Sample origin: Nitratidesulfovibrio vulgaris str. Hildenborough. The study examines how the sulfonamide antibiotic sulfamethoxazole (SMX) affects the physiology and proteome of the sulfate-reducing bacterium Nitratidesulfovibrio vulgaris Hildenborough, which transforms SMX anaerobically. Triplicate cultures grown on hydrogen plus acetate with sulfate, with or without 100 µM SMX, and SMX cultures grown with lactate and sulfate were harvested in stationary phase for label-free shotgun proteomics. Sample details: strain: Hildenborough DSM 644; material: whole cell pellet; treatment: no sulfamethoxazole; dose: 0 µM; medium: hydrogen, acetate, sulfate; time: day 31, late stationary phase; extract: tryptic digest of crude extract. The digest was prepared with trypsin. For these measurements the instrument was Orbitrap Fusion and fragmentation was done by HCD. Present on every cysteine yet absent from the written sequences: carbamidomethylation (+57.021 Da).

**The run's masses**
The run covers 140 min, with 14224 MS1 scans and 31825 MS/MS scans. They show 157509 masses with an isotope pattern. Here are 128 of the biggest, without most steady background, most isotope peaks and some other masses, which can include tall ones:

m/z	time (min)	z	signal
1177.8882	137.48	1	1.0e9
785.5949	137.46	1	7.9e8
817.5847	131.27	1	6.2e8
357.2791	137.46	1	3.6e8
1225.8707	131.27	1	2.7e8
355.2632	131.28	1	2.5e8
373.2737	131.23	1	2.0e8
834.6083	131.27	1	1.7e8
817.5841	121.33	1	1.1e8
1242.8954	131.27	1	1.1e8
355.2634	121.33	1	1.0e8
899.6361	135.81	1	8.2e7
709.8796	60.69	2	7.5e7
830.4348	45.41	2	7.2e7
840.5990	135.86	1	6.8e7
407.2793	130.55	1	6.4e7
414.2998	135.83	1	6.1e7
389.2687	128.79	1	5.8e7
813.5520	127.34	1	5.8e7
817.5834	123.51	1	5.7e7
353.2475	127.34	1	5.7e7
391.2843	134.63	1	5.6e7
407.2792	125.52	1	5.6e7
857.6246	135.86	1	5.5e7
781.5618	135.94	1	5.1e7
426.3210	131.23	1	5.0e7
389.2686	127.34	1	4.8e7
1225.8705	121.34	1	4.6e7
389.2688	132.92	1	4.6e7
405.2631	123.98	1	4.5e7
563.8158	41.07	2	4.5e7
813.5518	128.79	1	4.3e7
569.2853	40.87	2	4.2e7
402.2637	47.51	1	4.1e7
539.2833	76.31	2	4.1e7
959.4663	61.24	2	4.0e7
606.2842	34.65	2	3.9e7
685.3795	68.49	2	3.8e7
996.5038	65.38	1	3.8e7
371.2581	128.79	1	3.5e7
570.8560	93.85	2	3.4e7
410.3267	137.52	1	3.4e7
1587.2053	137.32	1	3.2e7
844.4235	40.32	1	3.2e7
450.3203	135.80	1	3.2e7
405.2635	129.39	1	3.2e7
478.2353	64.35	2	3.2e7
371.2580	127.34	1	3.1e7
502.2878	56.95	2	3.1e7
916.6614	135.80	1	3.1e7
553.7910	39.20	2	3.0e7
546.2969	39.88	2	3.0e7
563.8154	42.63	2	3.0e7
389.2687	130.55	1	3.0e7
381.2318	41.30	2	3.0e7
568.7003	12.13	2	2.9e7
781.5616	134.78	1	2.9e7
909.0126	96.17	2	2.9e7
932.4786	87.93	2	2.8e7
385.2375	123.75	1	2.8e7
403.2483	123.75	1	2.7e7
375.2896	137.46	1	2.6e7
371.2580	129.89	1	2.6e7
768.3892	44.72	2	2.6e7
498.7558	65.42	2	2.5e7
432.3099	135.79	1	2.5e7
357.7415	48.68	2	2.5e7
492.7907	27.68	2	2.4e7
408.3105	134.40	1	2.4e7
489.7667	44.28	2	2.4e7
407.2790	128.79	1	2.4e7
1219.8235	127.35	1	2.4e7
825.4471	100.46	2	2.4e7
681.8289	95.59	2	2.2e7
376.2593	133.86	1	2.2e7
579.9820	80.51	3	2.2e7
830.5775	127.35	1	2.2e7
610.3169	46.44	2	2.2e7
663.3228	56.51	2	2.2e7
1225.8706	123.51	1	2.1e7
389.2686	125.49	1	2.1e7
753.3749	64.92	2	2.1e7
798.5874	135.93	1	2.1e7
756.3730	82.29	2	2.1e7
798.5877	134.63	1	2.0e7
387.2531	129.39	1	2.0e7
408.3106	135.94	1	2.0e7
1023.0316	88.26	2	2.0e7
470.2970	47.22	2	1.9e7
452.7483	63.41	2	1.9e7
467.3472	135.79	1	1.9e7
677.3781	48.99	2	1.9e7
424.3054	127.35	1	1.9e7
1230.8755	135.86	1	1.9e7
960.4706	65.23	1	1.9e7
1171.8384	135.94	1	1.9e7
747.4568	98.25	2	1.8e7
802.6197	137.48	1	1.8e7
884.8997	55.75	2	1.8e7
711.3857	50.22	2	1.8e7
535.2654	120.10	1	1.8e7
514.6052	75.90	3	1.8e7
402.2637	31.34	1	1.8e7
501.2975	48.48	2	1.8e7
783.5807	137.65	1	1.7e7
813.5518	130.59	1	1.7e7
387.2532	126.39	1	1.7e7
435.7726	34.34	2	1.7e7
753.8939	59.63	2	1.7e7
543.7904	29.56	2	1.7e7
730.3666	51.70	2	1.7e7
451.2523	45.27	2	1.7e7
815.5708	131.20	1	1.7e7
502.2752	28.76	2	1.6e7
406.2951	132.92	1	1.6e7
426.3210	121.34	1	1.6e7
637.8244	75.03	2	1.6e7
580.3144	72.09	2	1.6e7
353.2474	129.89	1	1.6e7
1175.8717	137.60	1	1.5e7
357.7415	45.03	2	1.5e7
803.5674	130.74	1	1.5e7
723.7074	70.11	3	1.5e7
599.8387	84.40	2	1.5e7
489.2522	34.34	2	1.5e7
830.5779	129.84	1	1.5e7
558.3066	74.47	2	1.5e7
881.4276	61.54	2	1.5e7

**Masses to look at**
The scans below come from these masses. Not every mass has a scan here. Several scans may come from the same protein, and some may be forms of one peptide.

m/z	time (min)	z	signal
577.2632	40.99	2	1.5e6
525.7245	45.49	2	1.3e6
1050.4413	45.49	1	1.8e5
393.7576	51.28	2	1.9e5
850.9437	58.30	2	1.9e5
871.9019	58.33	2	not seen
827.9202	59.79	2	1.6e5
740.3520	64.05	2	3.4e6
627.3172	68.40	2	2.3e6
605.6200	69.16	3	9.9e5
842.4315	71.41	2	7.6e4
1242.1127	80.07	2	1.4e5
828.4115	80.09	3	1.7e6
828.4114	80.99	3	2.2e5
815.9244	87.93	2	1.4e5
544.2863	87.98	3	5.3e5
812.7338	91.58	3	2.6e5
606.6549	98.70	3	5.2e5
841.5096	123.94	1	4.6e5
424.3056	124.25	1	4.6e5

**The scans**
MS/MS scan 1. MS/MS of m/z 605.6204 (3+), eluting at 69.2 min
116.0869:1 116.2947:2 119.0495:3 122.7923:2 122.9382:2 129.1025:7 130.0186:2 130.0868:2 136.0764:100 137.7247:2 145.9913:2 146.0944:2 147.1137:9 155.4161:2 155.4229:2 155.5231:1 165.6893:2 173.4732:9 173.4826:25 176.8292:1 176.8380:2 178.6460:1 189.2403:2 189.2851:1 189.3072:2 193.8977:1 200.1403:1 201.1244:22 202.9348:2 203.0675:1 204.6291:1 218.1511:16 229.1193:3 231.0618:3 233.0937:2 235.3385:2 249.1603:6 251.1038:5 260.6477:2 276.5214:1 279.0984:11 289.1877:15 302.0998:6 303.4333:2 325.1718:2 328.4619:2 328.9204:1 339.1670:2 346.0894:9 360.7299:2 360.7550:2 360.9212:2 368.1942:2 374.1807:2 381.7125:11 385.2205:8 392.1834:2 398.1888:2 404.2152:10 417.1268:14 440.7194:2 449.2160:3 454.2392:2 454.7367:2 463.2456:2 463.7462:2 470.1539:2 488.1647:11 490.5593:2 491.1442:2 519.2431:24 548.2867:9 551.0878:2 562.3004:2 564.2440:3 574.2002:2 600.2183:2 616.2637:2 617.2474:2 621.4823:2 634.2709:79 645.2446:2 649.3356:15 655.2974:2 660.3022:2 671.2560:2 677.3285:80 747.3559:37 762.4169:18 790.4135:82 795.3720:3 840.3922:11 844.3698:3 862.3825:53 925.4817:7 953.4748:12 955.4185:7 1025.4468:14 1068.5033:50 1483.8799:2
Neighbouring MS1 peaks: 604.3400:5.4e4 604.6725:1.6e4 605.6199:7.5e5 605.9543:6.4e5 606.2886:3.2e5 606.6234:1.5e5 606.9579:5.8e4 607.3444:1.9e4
Labelled peaks:
* 147.1137 = y1 +K
* 218.1511 = y2 +A
* 289.1877 = y3 +A
* 404.2152 = y4 +D
* 519.2431 = y5 +D
* 634.2709 = y6 +D
* 747.3559 = y7 +I
* 374.1807 = y7^2
* 862.3825 = y8 +D
* 1025.4468 = y9 +Y
* 229.1193 = b2 +LD
* 385.2205 = b3 +R
* 548.2867 = b4 +Y
* 677.3285 = b5 +E
* 339.1670 = b5^2
* 790.4135 = b6 +L
* 953.4748 = b7 +Y
* 1068.5033 = b8 +D
* 129.1025 = y1-H2O
* 130.0868 = y1-NH3
* 200.1403 = y2-H2O
* 616.2637 = y6-H2O
* 617.2474 = y6-NH3
* 844.3698 = y8-H2O
* 368.1942 = b3-NH3
* 660.3022 = b5-NH3
* 201.1244 = a2
* 649.3356 = a5
* 762.4169 = a6
* 925.4817 = a7
* 203.0675 = internal-DD-CO
* 231.0618 = internal-DD
* 251.1038 = internal-YD-CO
* 279.0984 = internal-YD
* 302.0998 = internal-DDA
* 346.0894 = internal-DDD
* 392.1834 = internal-LYD
* 417.1268 = internal-DDDA
* 449.2160 = internal-RYE
* 562.3004 = internal-RYEL
* 564.2440 = internal-DRYE
* 136.0764 = immonium Y
Possible sequences:
  LDRYELYDIDDDAAK: 0.99

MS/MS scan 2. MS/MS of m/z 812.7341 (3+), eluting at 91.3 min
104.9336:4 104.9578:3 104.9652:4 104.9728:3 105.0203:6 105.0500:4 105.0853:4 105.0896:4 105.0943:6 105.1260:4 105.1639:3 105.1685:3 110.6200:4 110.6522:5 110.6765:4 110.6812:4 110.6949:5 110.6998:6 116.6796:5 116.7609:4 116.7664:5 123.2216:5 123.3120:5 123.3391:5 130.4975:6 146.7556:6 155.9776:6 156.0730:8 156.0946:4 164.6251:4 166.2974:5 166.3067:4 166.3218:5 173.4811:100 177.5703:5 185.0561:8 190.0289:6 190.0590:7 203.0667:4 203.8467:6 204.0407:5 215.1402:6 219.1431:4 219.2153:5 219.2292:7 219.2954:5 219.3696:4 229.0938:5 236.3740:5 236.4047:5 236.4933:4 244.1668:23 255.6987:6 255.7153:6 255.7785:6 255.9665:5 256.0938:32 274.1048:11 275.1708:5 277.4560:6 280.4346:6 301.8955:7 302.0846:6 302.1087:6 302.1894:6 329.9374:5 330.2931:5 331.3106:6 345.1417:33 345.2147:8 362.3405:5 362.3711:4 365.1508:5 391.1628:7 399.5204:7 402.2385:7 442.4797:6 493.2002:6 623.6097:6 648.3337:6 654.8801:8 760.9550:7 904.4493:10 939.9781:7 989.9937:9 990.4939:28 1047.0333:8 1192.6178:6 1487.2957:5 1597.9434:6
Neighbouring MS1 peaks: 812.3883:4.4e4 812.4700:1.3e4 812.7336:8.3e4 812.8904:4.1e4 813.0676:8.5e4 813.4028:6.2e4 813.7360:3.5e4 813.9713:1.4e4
Labelled peaks:
* 244.1668 = y2 +PK
* 402.2385 = y4 +SA
* 989.9937 = y18^2
* 203.0667 = b2 +DS
* 274.1048 = b3 +A
* 345.1417 = b4 +A
* 185.0561 = b2-H2O
* 256.0938 = b3-H2O
Possible sequences:
  DSAAITAYCLNHGYVDALVSAPK: 0.90

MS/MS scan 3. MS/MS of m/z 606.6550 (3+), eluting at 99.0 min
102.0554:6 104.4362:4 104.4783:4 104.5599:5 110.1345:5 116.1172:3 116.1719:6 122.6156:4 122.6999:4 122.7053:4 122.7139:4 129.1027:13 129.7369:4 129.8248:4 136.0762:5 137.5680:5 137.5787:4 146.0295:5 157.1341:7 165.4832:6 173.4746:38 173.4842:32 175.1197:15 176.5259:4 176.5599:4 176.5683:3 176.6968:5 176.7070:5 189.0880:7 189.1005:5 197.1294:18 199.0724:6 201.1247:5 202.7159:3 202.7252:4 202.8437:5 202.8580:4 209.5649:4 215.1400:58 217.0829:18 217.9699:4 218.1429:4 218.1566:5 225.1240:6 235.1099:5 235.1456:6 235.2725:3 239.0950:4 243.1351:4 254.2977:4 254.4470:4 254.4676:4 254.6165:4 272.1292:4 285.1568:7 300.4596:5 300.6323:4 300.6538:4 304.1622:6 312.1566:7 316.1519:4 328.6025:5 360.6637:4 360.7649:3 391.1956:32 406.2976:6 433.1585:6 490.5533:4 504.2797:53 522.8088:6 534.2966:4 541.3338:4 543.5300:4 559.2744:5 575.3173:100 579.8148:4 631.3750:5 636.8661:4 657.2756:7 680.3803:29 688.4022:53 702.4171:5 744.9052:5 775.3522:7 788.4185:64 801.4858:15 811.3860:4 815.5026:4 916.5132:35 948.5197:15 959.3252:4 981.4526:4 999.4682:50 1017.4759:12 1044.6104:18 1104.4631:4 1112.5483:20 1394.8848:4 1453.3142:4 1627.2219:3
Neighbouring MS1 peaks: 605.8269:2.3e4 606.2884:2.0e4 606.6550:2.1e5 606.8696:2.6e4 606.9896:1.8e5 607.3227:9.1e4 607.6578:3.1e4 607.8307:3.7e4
Labelled peaks:
* 175.1197 = y1 +R
* 304.1622 = y2 +E
* 391.1956 = y3 +S
* 504.2797 = y4 +L
* 575.3173 = y5 +A
* 688.4022 = y6 +L
* 801.4858 = y7 +I
* 916.5132 = y8 +D
* 1044.6104 = y9 +K
* 522.8088 = y9^2
* 636.8661 = y11^2 +EV
* 680.3803 = y12^2 +S
* 744.9052 = y13^2 +E
* 788.4185 = y14^2 +S
* 243.1351 = b2 +EL
* 1017.4759 = b9
* 225.1240 = b2-H2O
* 312.1566 = b3-H2O
* 657.2756 = b6-H2O
* 999.4682 = b9-H2O
* 1112.5483 = b10-H2O
* 102.0554 = a1
* 215.1400 = a2
* 189.0880 = internal-SE-CO
* 199.0724 = internal-SE-H2O
* 201.1247 = internal-LS
* 217.0829 = internal-SE
* 316.1519 = internal-SEV
* 433.1585 = internal-SESE
Possible sequences:
  ELSESEVKDILALSER: 0.99

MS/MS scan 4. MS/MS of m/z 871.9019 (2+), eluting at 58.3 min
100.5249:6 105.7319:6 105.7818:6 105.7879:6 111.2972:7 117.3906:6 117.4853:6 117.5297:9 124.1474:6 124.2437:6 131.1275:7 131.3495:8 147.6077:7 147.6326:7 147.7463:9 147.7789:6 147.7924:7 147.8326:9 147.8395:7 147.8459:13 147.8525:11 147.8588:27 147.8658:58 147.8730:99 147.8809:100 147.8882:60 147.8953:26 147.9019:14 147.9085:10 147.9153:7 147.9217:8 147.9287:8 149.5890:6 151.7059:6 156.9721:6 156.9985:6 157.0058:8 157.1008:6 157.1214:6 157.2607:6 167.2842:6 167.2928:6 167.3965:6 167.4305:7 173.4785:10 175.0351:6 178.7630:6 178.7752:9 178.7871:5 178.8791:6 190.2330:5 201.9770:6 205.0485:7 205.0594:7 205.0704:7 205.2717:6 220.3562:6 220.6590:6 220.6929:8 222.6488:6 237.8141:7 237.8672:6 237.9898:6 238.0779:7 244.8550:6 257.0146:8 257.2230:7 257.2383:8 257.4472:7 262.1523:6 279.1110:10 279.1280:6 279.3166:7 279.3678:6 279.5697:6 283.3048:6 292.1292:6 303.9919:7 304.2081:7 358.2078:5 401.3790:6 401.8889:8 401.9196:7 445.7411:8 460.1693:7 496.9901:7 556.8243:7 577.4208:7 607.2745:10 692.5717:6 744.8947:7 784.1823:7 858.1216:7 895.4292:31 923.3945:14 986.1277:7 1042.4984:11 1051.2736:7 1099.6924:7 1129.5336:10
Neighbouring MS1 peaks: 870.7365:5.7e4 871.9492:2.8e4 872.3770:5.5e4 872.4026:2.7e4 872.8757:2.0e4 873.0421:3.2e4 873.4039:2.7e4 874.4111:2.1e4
Labelled peaks:
* 262.1523 = y2 +SR
* 895.4292 = y8
* 1042.4984 = y9 +F
* 1129.5336 = y10 +S
* 358.2078 = y3-NH3
Possible sequences:
  VNDGDLSFGNDAYISR: 0.90

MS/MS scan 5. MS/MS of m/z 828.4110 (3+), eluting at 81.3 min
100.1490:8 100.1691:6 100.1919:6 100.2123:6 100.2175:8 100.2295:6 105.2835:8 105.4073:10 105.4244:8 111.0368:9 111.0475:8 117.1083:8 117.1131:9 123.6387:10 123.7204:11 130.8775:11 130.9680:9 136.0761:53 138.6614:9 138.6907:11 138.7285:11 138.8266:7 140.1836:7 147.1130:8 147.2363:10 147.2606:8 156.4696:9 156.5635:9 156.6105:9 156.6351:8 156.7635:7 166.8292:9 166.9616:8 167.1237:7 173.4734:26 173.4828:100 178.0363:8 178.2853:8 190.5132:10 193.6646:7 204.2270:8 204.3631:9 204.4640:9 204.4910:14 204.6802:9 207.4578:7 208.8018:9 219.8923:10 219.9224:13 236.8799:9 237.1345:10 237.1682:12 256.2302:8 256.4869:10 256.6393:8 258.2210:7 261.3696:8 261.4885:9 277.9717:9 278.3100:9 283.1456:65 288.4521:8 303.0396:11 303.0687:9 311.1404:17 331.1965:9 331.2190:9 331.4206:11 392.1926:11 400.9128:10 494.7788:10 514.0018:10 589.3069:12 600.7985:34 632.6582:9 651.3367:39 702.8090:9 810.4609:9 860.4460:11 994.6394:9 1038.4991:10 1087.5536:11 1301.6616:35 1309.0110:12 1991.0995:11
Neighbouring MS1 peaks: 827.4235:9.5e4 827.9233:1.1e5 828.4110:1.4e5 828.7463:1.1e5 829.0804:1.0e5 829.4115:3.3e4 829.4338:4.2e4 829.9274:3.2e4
Labelled peaks:
* 147.1130 = y1 +K
* 1301.6616 = y11
* 651.3367 = y11^2
* 311.1404 = b2 +YF
* 283.1456 = a2
* 136.0761 = immonium Y
Possible sequences:
  YFSQVDTELVPTQKEDEVDLK: 0.60

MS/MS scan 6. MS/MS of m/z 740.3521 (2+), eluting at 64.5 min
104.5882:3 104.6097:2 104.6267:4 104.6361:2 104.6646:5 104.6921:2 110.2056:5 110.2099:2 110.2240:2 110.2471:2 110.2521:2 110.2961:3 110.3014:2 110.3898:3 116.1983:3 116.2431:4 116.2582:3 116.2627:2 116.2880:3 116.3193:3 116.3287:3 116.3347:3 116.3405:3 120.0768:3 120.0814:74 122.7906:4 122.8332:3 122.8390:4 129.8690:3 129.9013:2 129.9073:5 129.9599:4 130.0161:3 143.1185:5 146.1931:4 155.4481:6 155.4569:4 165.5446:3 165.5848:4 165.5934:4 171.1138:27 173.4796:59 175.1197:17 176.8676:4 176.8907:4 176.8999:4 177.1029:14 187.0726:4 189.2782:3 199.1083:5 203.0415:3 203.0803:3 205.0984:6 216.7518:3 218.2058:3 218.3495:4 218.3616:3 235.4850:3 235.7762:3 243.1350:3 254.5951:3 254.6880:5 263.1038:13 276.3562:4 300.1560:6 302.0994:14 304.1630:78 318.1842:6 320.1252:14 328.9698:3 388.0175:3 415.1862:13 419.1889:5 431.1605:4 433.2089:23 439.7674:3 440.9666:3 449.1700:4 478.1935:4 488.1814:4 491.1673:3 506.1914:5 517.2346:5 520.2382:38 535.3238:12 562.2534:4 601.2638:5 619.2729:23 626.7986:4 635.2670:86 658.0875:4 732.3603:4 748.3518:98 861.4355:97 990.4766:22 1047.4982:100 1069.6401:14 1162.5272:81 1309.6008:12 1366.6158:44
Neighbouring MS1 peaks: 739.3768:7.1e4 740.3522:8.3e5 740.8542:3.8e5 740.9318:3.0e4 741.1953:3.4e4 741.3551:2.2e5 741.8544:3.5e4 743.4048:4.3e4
Labelled peaks:
* 175.1197 = y1 +R
* 304.1630 = y2 +E
* 419.1889 = y3 +D
* 520.2382 = y4 +T
* 635.2670 = y5 +D
* 748.3518 = y6 +I
* 861.4355 = y7 +L
* 990.4766 = y8 +E
* 1047.4982 = y9 +G
* 1162.5272 = y10 +D
* 1309.6008 = y11 +F
* 1366.6158 = y12 +G
* 171.1138 = b2 +IG
* 318.1842 = b3 +F
* 433.2089 = b4 +D
* 619.2729 = b6 +GE
* 732.3603 = b7 +L
* 601.2638 = b6-H2O
* 143.1185 = a2
* 177.1029 = internal-GF-CO
* 187.0726 = internal-GE
* 205.0984 = internal-GF
* 243.1350 = internal-EL
* 263.1038 = internal-FD
* 300.1560 = internal-GEL
* 302.0994 = internal-DGE
* 320.1252 = internal-GFD
* 415.1862 = internal-DGEL
* 449.1700 = internal-FDGE
* 120.0814 = immonium F
Possible sequences:
  IGFDGELIDTDER: 0.99

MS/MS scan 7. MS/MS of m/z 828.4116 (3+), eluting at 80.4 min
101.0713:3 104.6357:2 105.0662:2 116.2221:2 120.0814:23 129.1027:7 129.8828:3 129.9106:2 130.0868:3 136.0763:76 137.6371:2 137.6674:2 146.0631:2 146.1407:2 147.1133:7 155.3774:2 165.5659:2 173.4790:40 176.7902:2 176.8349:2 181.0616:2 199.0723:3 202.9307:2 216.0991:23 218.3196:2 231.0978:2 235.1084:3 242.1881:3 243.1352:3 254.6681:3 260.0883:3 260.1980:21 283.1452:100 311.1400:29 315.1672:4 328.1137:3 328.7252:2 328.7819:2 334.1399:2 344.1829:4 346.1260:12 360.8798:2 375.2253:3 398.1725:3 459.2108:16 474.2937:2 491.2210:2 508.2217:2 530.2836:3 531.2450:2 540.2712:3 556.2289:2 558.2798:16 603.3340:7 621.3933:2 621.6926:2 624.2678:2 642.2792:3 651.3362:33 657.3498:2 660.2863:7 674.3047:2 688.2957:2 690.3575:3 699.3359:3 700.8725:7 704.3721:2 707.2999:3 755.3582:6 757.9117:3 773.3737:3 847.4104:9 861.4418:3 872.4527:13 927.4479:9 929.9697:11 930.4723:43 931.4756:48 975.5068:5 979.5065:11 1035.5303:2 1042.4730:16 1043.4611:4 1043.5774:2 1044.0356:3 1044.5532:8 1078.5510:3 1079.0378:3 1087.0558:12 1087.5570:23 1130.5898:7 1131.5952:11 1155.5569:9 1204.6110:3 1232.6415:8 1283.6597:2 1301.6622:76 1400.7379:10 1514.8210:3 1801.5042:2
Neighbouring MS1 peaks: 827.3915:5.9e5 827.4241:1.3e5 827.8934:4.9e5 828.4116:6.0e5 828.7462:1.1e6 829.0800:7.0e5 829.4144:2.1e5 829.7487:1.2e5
Labelled peaks:
* 147.1133 = y1 +K
* 260.1980 = y2 +L
* 375.2253 = y3 +D
* 474.2937 = y4 +V
* 603.3340 = y5 +E
* 847.4104 = y7 +ED
* 975.5068 = y8 +K
* 1204.6110 = y10 +TQ
* 1301.6622 = y11 +P
* 651.3362 = y11^2
* 1400.7379 = y12 +V
* 700.8725 = y12^2
* 872.4527 = y15^2 +TEL
* 929.9697 = y16^2 +D
* 979.5065 = y17^2 +V
* 1087.0558 = y19^2 +SQ
* 311.1400 = b2 +YF
* 398.1725 = b3 +S
* 129.1027 = y1-H2O
* 130.0868 = y1-NH3
* 242.1881 = y2-H2O
* 1283.6597 = y11-H2O
* 508.2217 = b4-H2O
* 283.1452 = a2
* 216.0991 = internal-SQ
* 231.0978 = internal-TE
* 235.1084 = internal-FS
* 243.1352 = internal-EL
* 315.1672 = internal-SQV
* 328.1137 = internal-DTE-H2O
* 344.1829 = internal-TEL
* 346.1260 = internal-DTE
* 459.2108 = internal-DTEL
* 699.3359 = internal-PTQKED
* 101.0713 = immonium Q
* 120.0814 = immonium F
* 136.0763 = immonium Y
* 1087.5570 = y19^2 13C
Possible sequences:
  YFSQVDTELVPTQKEDEVDLK: 0.99

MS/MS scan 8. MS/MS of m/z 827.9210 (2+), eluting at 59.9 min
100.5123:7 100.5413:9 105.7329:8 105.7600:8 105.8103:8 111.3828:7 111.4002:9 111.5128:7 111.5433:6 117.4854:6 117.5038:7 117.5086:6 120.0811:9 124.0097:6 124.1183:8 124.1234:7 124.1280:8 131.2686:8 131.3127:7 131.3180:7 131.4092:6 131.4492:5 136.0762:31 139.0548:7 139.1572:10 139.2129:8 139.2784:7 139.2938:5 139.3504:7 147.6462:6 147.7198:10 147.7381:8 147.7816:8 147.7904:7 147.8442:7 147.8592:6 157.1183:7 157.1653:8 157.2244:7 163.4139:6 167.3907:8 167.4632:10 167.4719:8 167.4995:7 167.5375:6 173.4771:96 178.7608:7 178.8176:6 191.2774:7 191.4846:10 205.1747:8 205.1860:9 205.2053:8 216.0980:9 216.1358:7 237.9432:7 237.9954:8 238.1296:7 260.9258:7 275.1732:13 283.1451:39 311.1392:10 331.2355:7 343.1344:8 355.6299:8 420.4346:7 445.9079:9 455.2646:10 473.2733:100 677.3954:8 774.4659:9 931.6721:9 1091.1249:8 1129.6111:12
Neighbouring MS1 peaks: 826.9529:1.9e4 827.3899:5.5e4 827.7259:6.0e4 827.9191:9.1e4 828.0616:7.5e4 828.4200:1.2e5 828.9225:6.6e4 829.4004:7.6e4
Labelled peaks:
* 275.1732 = y2 +QK
* 473.2733 = y4 +PT
* 1129.6111 = y10
* 311.1392 = b2 +YF
* 455.2646 = y4-H2O
* 283.1451 = a2
* 120.0811 = immonium F
* 136.0762 = immonium Y
Possible sequences:
  YFSQVDTELVPTQK: 0.90

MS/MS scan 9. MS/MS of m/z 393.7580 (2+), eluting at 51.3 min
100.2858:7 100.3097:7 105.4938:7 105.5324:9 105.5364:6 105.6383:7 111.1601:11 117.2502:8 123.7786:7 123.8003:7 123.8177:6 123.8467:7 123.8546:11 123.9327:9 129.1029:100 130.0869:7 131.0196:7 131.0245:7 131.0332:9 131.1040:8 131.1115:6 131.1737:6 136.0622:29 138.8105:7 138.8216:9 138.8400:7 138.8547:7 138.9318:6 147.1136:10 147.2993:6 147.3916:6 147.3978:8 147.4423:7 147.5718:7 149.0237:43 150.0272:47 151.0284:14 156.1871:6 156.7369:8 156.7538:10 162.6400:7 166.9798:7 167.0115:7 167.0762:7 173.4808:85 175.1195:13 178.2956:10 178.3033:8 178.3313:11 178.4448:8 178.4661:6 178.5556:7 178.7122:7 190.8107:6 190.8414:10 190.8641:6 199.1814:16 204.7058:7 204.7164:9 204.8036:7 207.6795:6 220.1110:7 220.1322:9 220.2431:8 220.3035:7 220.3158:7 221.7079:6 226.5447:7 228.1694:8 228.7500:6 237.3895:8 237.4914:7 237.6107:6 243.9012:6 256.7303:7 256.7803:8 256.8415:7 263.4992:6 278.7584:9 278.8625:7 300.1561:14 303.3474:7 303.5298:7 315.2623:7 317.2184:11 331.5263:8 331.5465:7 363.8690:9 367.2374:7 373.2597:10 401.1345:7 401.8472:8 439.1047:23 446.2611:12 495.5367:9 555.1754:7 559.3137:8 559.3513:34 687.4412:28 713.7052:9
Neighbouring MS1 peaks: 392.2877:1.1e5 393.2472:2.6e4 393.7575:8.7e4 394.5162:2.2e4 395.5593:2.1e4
Labelled peaks:
* 147.1136 = y1 +K
* 317.2184 = y3 +GL
* 446.2611 = y4 +E
* 559.3513 = y5 +I
* 687.4412 = y6 +K
* 228.1694 = b2 +VK
* 129.1029 = y1-H2O
* 130.0869 = y1-NH3
Possible sequences:
  VKIEGLK: 0.75

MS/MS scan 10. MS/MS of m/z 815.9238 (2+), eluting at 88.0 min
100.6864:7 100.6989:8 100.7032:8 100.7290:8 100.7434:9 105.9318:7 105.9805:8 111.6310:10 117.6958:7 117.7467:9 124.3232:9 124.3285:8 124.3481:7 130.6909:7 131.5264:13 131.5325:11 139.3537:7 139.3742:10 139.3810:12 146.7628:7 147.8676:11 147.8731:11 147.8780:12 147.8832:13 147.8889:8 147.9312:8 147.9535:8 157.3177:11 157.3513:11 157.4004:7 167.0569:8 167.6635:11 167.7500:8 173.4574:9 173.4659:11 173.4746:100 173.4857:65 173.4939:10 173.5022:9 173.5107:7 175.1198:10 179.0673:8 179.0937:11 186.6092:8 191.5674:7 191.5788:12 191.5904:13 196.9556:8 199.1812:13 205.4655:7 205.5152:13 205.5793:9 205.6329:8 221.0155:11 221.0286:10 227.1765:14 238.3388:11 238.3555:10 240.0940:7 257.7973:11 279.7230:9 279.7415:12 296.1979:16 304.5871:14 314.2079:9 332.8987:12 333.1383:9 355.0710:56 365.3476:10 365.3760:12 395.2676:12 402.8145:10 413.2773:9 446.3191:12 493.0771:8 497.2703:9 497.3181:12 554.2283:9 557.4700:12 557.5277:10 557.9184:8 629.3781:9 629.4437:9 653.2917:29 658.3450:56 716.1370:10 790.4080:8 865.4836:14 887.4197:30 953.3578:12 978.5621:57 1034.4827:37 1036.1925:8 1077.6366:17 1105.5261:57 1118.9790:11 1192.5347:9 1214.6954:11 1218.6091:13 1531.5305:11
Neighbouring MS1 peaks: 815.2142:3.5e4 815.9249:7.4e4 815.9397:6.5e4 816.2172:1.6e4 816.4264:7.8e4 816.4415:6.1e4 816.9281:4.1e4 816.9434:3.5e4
Labelled peaks:
* 175.1198 = y1 +R
* 865.4836 = y7
* 978.5621 = y8 +I
* 1077.6366 = y9 +V
* 1214.6954 = y10 +H
* 554.2283 = b5
* 653.2917 = b6 +V
Possible sequences:
  SAEEHVIDVTYVIR: 0.90
Apparently also in the isolation window: LLSVLAFNDPDAEVK, 2+, precursor 815.94. Ions: b2 227.1765, b3 314.2079, b4 413.2773, y6 658.3450, y8 887.4197, y9 1034.4827, y10 1105.5261, y11 1218.6091

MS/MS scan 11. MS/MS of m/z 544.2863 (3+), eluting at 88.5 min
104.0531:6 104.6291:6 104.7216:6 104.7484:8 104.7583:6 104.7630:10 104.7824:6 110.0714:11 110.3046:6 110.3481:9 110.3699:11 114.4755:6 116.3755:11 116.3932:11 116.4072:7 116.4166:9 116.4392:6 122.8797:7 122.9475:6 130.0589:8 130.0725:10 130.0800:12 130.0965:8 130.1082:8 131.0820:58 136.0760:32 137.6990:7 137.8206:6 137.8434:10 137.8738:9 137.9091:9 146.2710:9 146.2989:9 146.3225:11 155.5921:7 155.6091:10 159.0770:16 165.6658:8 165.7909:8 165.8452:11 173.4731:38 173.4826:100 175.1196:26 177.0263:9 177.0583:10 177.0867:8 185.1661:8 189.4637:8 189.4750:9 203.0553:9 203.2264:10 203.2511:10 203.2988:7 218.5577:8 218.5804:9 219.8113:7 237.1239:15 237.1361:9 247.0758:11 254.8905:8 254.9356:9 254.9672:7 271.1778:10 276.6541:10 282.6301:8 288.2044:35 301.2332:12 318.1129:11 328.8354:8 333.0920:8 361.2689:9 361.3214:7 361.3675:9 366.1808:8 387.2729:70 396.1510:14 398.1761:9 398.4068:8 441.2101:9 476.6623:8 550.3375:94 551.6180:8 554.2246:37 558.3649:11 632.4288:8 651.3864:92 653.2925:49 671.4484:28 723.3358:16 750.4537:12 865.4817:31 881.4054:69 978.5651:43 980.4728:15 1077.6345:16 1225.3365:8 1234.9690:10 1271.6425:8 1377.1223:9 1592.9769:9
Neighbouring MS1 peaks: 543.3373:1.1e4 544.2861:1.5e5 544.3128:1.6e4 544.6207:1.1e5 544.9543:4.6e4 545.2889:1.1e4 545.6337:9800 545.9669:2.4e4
Same neutral mass as scan 10, at another charge. Recurring here: that scan's b5, b6, y1, y7, y8 and y9.
Labelled peaks:
* 175.1196 = y1 +R
* 288.2044 = y2 +I
* 387.2729 = y3 +V
* 550.3375 = y4 +Y
* 651.3864 = y5 +T
* 750.4537 = y6 +V
* 865.4817 = y7 +D
* 978.5651 = y8 +I
* 1077.6345 = y9 +V
* 159.0770 = b2 +SA
* 554.2246 = b5 +EEH
* 653.2925 = b6 +V
* 881.4054 = b8 +ID
* 441.2101 = b8^2
* 980.4728 = b9 +V
* 271.1778 = y2-NH3
* 131.0820 = a2
* 237.1361 = internal-HV
* 366.1808 = internal-EHV
* 396.1510 = internal-EEH
* 110.0714 = immonium H
* 136.0760 = immonium Y
Possible sequences:
  SAEEHVIDVTYVIR: 0.99

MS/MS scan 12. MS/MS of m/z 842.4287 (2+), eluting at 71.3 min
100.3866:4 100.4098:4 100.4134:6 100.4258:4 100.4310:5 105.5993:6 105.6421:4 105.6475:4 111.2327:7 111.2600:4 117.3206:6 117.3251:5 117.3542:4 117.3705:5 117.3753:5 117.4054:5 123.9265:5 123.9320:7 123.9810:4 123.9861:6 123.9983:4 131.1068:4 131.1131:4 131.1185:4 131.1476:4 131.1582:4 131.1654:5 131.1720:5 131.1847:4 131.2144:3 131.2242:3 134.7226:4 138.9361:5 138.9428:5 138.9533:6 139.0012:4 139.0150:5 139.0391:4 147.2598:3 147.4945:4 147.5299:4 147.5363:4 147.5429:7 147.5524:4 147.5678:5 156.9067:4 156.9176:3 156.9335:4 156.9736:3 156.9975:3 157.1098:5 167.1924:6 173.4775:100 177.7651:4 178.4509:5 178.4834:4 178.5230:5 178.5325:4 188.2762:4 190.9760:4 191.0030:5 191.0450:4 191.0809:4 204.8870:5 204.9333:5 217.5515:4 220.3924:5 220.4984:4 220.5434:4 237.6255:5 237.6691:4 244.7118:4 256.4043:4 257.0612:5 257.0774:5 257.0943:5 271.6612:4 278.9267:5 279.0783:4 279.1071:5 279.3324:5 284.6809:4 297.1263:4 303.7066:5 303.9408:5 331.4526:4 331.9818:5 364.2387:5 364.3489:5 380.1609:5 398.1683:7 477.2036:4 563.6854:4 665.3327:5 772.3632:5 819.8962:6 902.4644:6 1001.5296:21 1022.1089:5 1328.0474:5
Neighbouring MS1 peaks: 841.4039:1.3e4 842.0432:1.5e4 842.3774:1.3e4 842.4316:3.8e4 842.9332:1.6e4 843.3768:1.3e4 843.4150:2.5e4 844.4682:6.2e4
Labelled peaks:
* 902.4644 = y8
* 1001.5296 = y9 +V
* 398.1683 = b5
* 380.1609 = b5-H2O
* 665.3327 = b8-H2O
Possible sequences:
  (-17.03)-QGAASATLVLNVEEGNK: 0.60

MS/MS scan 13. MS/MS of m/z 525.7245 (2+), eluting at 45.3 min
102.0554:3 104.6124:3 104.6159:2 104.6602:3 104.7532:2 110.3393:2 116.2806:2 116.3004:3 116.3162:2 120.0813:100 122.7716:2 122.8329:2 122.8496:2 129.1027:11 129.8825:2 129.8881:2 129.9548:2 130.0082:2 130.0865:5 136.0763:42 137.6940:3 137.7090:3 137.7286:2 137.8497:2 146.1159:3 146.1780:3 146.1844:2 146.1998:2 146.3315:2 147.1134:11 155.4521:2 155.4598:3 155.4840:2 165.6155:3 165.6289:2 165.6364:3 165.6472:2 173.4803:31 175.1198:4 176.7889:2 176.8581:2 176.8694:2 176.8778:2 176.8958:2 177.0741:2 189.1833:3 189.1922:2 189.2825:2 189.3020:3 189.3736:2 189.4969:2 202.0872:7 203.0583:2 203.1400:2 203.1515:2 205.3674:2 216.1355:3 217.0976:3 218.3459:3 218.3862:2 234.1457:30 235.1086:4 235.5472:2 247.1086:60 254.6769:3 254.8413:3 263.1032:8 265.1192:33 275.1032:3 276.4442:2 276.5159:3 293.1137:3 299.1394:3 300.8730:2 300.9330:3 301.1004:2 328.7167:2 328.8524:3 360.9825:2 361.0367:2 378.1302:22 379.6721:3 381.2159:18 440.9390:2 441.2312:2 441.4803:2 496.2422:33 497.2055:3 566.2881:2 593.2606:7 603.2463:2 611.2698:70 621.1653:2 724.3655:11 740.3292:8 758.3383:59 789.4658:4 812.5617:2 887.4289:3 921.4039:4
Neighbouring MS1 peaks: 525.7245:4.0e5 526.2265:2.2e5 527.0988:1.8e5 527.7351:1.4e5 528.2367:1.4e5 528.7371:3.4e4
Labelled peaks:
* 147.1134 = y1 +K
* 234.1457 = y2 +S
* 381.2159 = y3 +F
* 496.2422 = y4 +D
* 611.2698 = y5 +D
* 758.3383 = y6 +F
* 379.6721 = y6^2
* 921.4039 = y7 +Y
* 293.1137 = b2 +EY
* 129.1027 = y1-H2O
* 130.0865 = y1-NH3
* 216.1355 = y2-H2O
* 593.2606 = y5-H2O
* 740.3292 = y6-H2O
* 275.1032 = b2-H2O
* 102.0554 = a1
* 265.1192 = a2
* 217.0976 = internal-FS-H2O
* 235.1086 = internal-FS
* 263.1032 = internal-FD
* 378.1302 = internal-FDD
* 120.0813 = immonium F
* 136.0763 = immonium Y
Possible sequences:
  EYFDDFSK: 0.99

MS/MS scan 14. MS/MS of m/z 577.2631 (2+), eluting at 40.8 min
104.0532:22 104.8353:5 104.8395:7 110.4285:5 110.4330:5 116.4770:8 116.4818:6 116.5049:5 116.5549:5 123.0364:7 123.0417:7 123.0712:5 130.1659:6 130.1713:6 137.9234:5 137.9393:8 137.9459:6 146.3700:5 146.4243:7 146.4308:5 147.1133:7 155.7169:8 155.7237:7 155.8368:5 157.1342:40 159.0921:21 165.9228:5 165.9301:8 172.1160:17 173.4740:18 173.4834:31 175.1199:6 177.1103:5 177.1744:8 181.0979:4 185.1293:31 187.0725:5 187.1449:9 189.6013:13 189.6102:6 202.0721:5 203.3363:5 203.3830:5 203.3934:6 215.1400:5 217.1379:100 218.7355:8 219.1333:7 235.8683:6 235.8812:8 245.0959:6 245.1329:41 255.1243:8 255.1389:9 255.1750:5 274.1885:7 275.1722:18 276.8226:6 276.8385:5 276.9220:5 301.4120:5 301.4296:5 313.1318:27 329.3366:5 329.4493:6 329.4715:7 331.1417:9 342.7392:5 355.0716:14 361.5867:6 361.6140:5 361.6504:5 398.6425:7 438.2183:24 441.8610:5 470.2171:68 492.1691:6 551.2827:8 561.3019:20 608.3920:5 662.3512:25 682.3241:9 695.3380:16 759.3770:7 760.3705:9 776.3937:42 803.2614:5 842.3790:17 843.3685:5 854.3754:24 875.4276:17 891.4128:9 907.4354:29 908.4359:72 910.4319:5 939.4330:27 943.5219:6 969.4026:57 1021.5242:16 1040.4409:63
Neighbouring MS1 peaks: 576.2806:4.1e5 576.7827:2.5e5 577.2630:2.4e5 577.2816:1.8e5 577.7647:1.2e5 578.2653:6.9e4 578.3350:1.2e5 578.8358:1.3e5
Labelled peaks:
* 147.1133 = y1 +K
* 275.1722 = y3 +GA
* 551.2827 = y5 +FE
* 682.3241 = y6 +M
* 854.3754 = y8 +GD
* 969.4026 = y9 +D
* 1040.4409 = y10 +A
* 185.1293 = b2 +IA
* 157.1342 = a2
* 104.0532 = immonium M
Possible sequences:
  IADGDMFEGAK: 0.99

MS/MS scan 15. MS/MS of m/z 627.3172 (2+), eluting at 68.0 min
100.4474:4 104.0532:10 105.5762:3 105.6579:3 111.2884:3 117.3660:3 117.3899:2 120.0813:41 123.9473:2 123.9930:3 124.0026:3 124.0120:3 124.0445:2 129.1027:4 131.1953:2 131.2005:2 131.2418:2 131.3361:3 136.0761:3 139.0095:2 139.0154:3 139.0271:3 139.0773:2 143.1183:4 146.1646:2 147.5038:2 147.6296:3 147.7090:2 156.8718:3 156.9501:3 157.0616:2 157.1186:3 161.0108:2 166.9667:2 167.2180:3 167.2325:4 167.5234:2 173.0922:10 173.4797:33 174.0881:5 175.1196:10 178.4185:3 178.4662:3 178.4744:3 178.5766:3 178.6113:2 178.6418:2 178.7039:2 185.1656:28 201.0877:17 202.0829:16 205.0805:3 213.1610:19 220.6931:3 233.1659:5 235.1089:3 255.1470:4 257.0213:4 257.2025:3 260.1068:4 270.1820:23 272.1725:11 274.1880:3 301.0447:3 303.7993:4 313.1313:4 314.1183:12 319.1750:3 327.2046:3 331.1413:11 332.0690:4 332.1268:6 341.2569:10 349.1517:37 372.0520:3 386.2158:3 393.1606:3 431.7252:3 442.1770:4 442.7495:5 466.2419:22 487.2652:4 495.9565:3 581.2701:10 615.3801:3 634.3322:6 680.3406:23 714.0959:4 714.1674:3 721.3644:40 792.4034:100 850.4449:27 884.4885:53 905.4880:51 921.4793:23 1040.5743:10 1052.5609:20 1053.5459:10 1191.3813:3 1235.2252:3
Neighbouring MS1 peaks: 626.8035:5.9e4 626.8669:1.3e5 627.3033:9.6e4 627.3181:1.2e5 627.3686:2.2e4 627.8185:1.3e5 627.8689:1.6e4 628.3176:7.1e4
Labelled peaks:
* 175.1196 = y1 +R
* 272.1725 = y2 +P
* 386.2158 = y3 +N
* 487.2652 = y4 +T
* 634.3322 = y5 +F
* 721.3644 = y6 +S
* 792.4034 = y7 +A
* 905.4880 = y8 +I
* 1052.5609 = y9 +F
* 202.0829 = b2 +NS
* 349.1517 = b3 +F
* 255.1470 = y2-NH3
* 331.1413 = b3-H2O
* 332.1268 = b3-NH3
* 174.0881 = a2
* 235.1089 = internal-SF
* 120.0813 = immonium F
Possible sequences:
  NSFIASFTNPR: 0.99
Apparently also in the isolation window: EAMAGLVDFGSR, 2+, precursor 626.80. Ions: b2 201.0877, y3 319.1750, y4 466.2419, y5 581.2701, y6 680.3406, y8 850.4449, y9 921.4793

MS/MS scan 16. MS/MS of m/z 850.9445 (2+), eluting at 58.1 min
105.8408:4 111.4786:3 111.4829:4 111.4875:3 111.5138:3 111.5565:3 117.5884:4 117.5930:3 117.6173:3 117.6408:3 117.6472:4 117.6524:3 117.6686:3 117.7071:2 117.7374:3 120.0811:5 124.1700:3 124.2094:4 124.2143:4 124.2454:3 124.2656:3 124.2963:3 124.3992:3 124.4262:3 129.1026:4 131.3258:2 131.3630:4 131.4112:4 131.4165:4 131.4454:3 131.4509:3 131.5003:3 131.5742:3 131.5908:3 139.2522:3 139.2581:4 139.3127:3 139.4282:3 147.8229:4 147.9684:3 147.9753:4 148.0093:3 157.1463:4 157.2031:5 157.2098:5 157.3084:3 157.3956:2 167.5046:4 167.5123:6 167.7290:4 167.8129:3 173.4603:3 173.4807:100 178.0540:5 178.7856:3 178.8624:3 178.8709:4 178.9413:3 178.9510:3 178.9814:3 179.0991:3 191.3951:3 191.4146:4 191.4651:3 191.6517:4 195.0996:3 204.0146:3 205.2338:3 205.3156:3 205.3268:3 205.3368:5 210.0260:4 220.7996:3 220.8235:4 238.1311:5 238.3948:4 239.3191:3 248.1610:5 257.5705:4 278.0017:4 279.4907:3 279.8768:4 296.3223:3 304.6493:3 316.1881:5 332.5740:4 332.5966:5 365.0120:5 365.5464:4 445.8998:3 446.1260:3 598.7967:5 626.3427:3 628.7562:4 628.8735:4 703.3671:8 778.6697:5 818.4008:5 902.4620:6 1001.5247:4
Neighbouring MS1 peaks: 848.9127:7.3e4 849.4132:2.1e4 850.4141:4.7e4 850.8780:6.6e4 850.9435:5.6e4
Labelled peaks:
* 902.4620 = y8
* 1001.5247 = y9 +V
* 129.1026 = y1-H2O
Possible sequences:
  QGAASATLVLNVEEGNK: 0.60

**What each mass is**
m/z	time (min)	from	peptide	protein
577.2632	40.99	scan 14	IADGDMFEGAK	bamA
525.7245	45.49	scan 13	EYFDDFSK	bamA
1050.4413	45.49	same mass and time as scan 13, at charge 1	EYFDDFSK	bamA
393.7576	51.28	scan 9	VKIEGLK (uncertain)	bamA, if the peptide is right
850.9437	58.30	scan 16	QGAASATLVLNVEEGNK (uncertain)	bamA, if the peptide is right
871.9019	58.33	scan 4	VNDGDLSFGNDAYISR	bamA
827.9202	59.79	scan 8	YFSQVDTELVPTQK	bamA
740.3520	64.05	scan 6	IGFDGELIDTDER	bamA
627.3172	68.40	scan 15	NSFIASFTNPR	bamA
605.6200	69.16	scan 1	LDRYELYDIDDDAAK	bamA
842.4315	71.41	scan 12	(-17.03)-QGAASATLVLNVEEGNK (uncertain)	bamA, if the peptide is right
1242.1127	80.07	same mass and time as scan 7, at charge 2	YFSQVDTELVPTQKEDEVDLK	bamA
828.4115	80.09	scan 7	YFSQVDTELVPTQKEDEVDLK	bamA
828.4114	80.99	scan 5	YFSQVDTELVPTQKEDEVDLK (uncertain)	bamA, if the peptide is right
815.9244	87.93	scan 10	SAEEHVIDVTYVIR	bamA
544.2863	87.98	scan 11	SAEEHVIDVTYVIR	bamA
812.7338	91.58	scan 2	DSAAITAYCLNHGYVDALVSAPK	bamA
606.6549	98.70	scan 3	ELSESEVKDILALSER	bamA
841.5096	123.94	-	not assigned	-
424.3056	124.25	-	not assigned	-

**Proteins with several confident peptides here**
- Scans 1, 2, 3, 4, 6, 7, 8, 10, 11, 13, 14 and 15: 11 peptides of Outer membrane protein assembly factor BamA (bamA, Q729H8). These scans cover residues 224-239, 259-281, 306-318, 368-381, 410-420, 433-453, 505-539 and 564-578 of its 791 residues. Scans 5, 9, 12 and 16 may belong here too.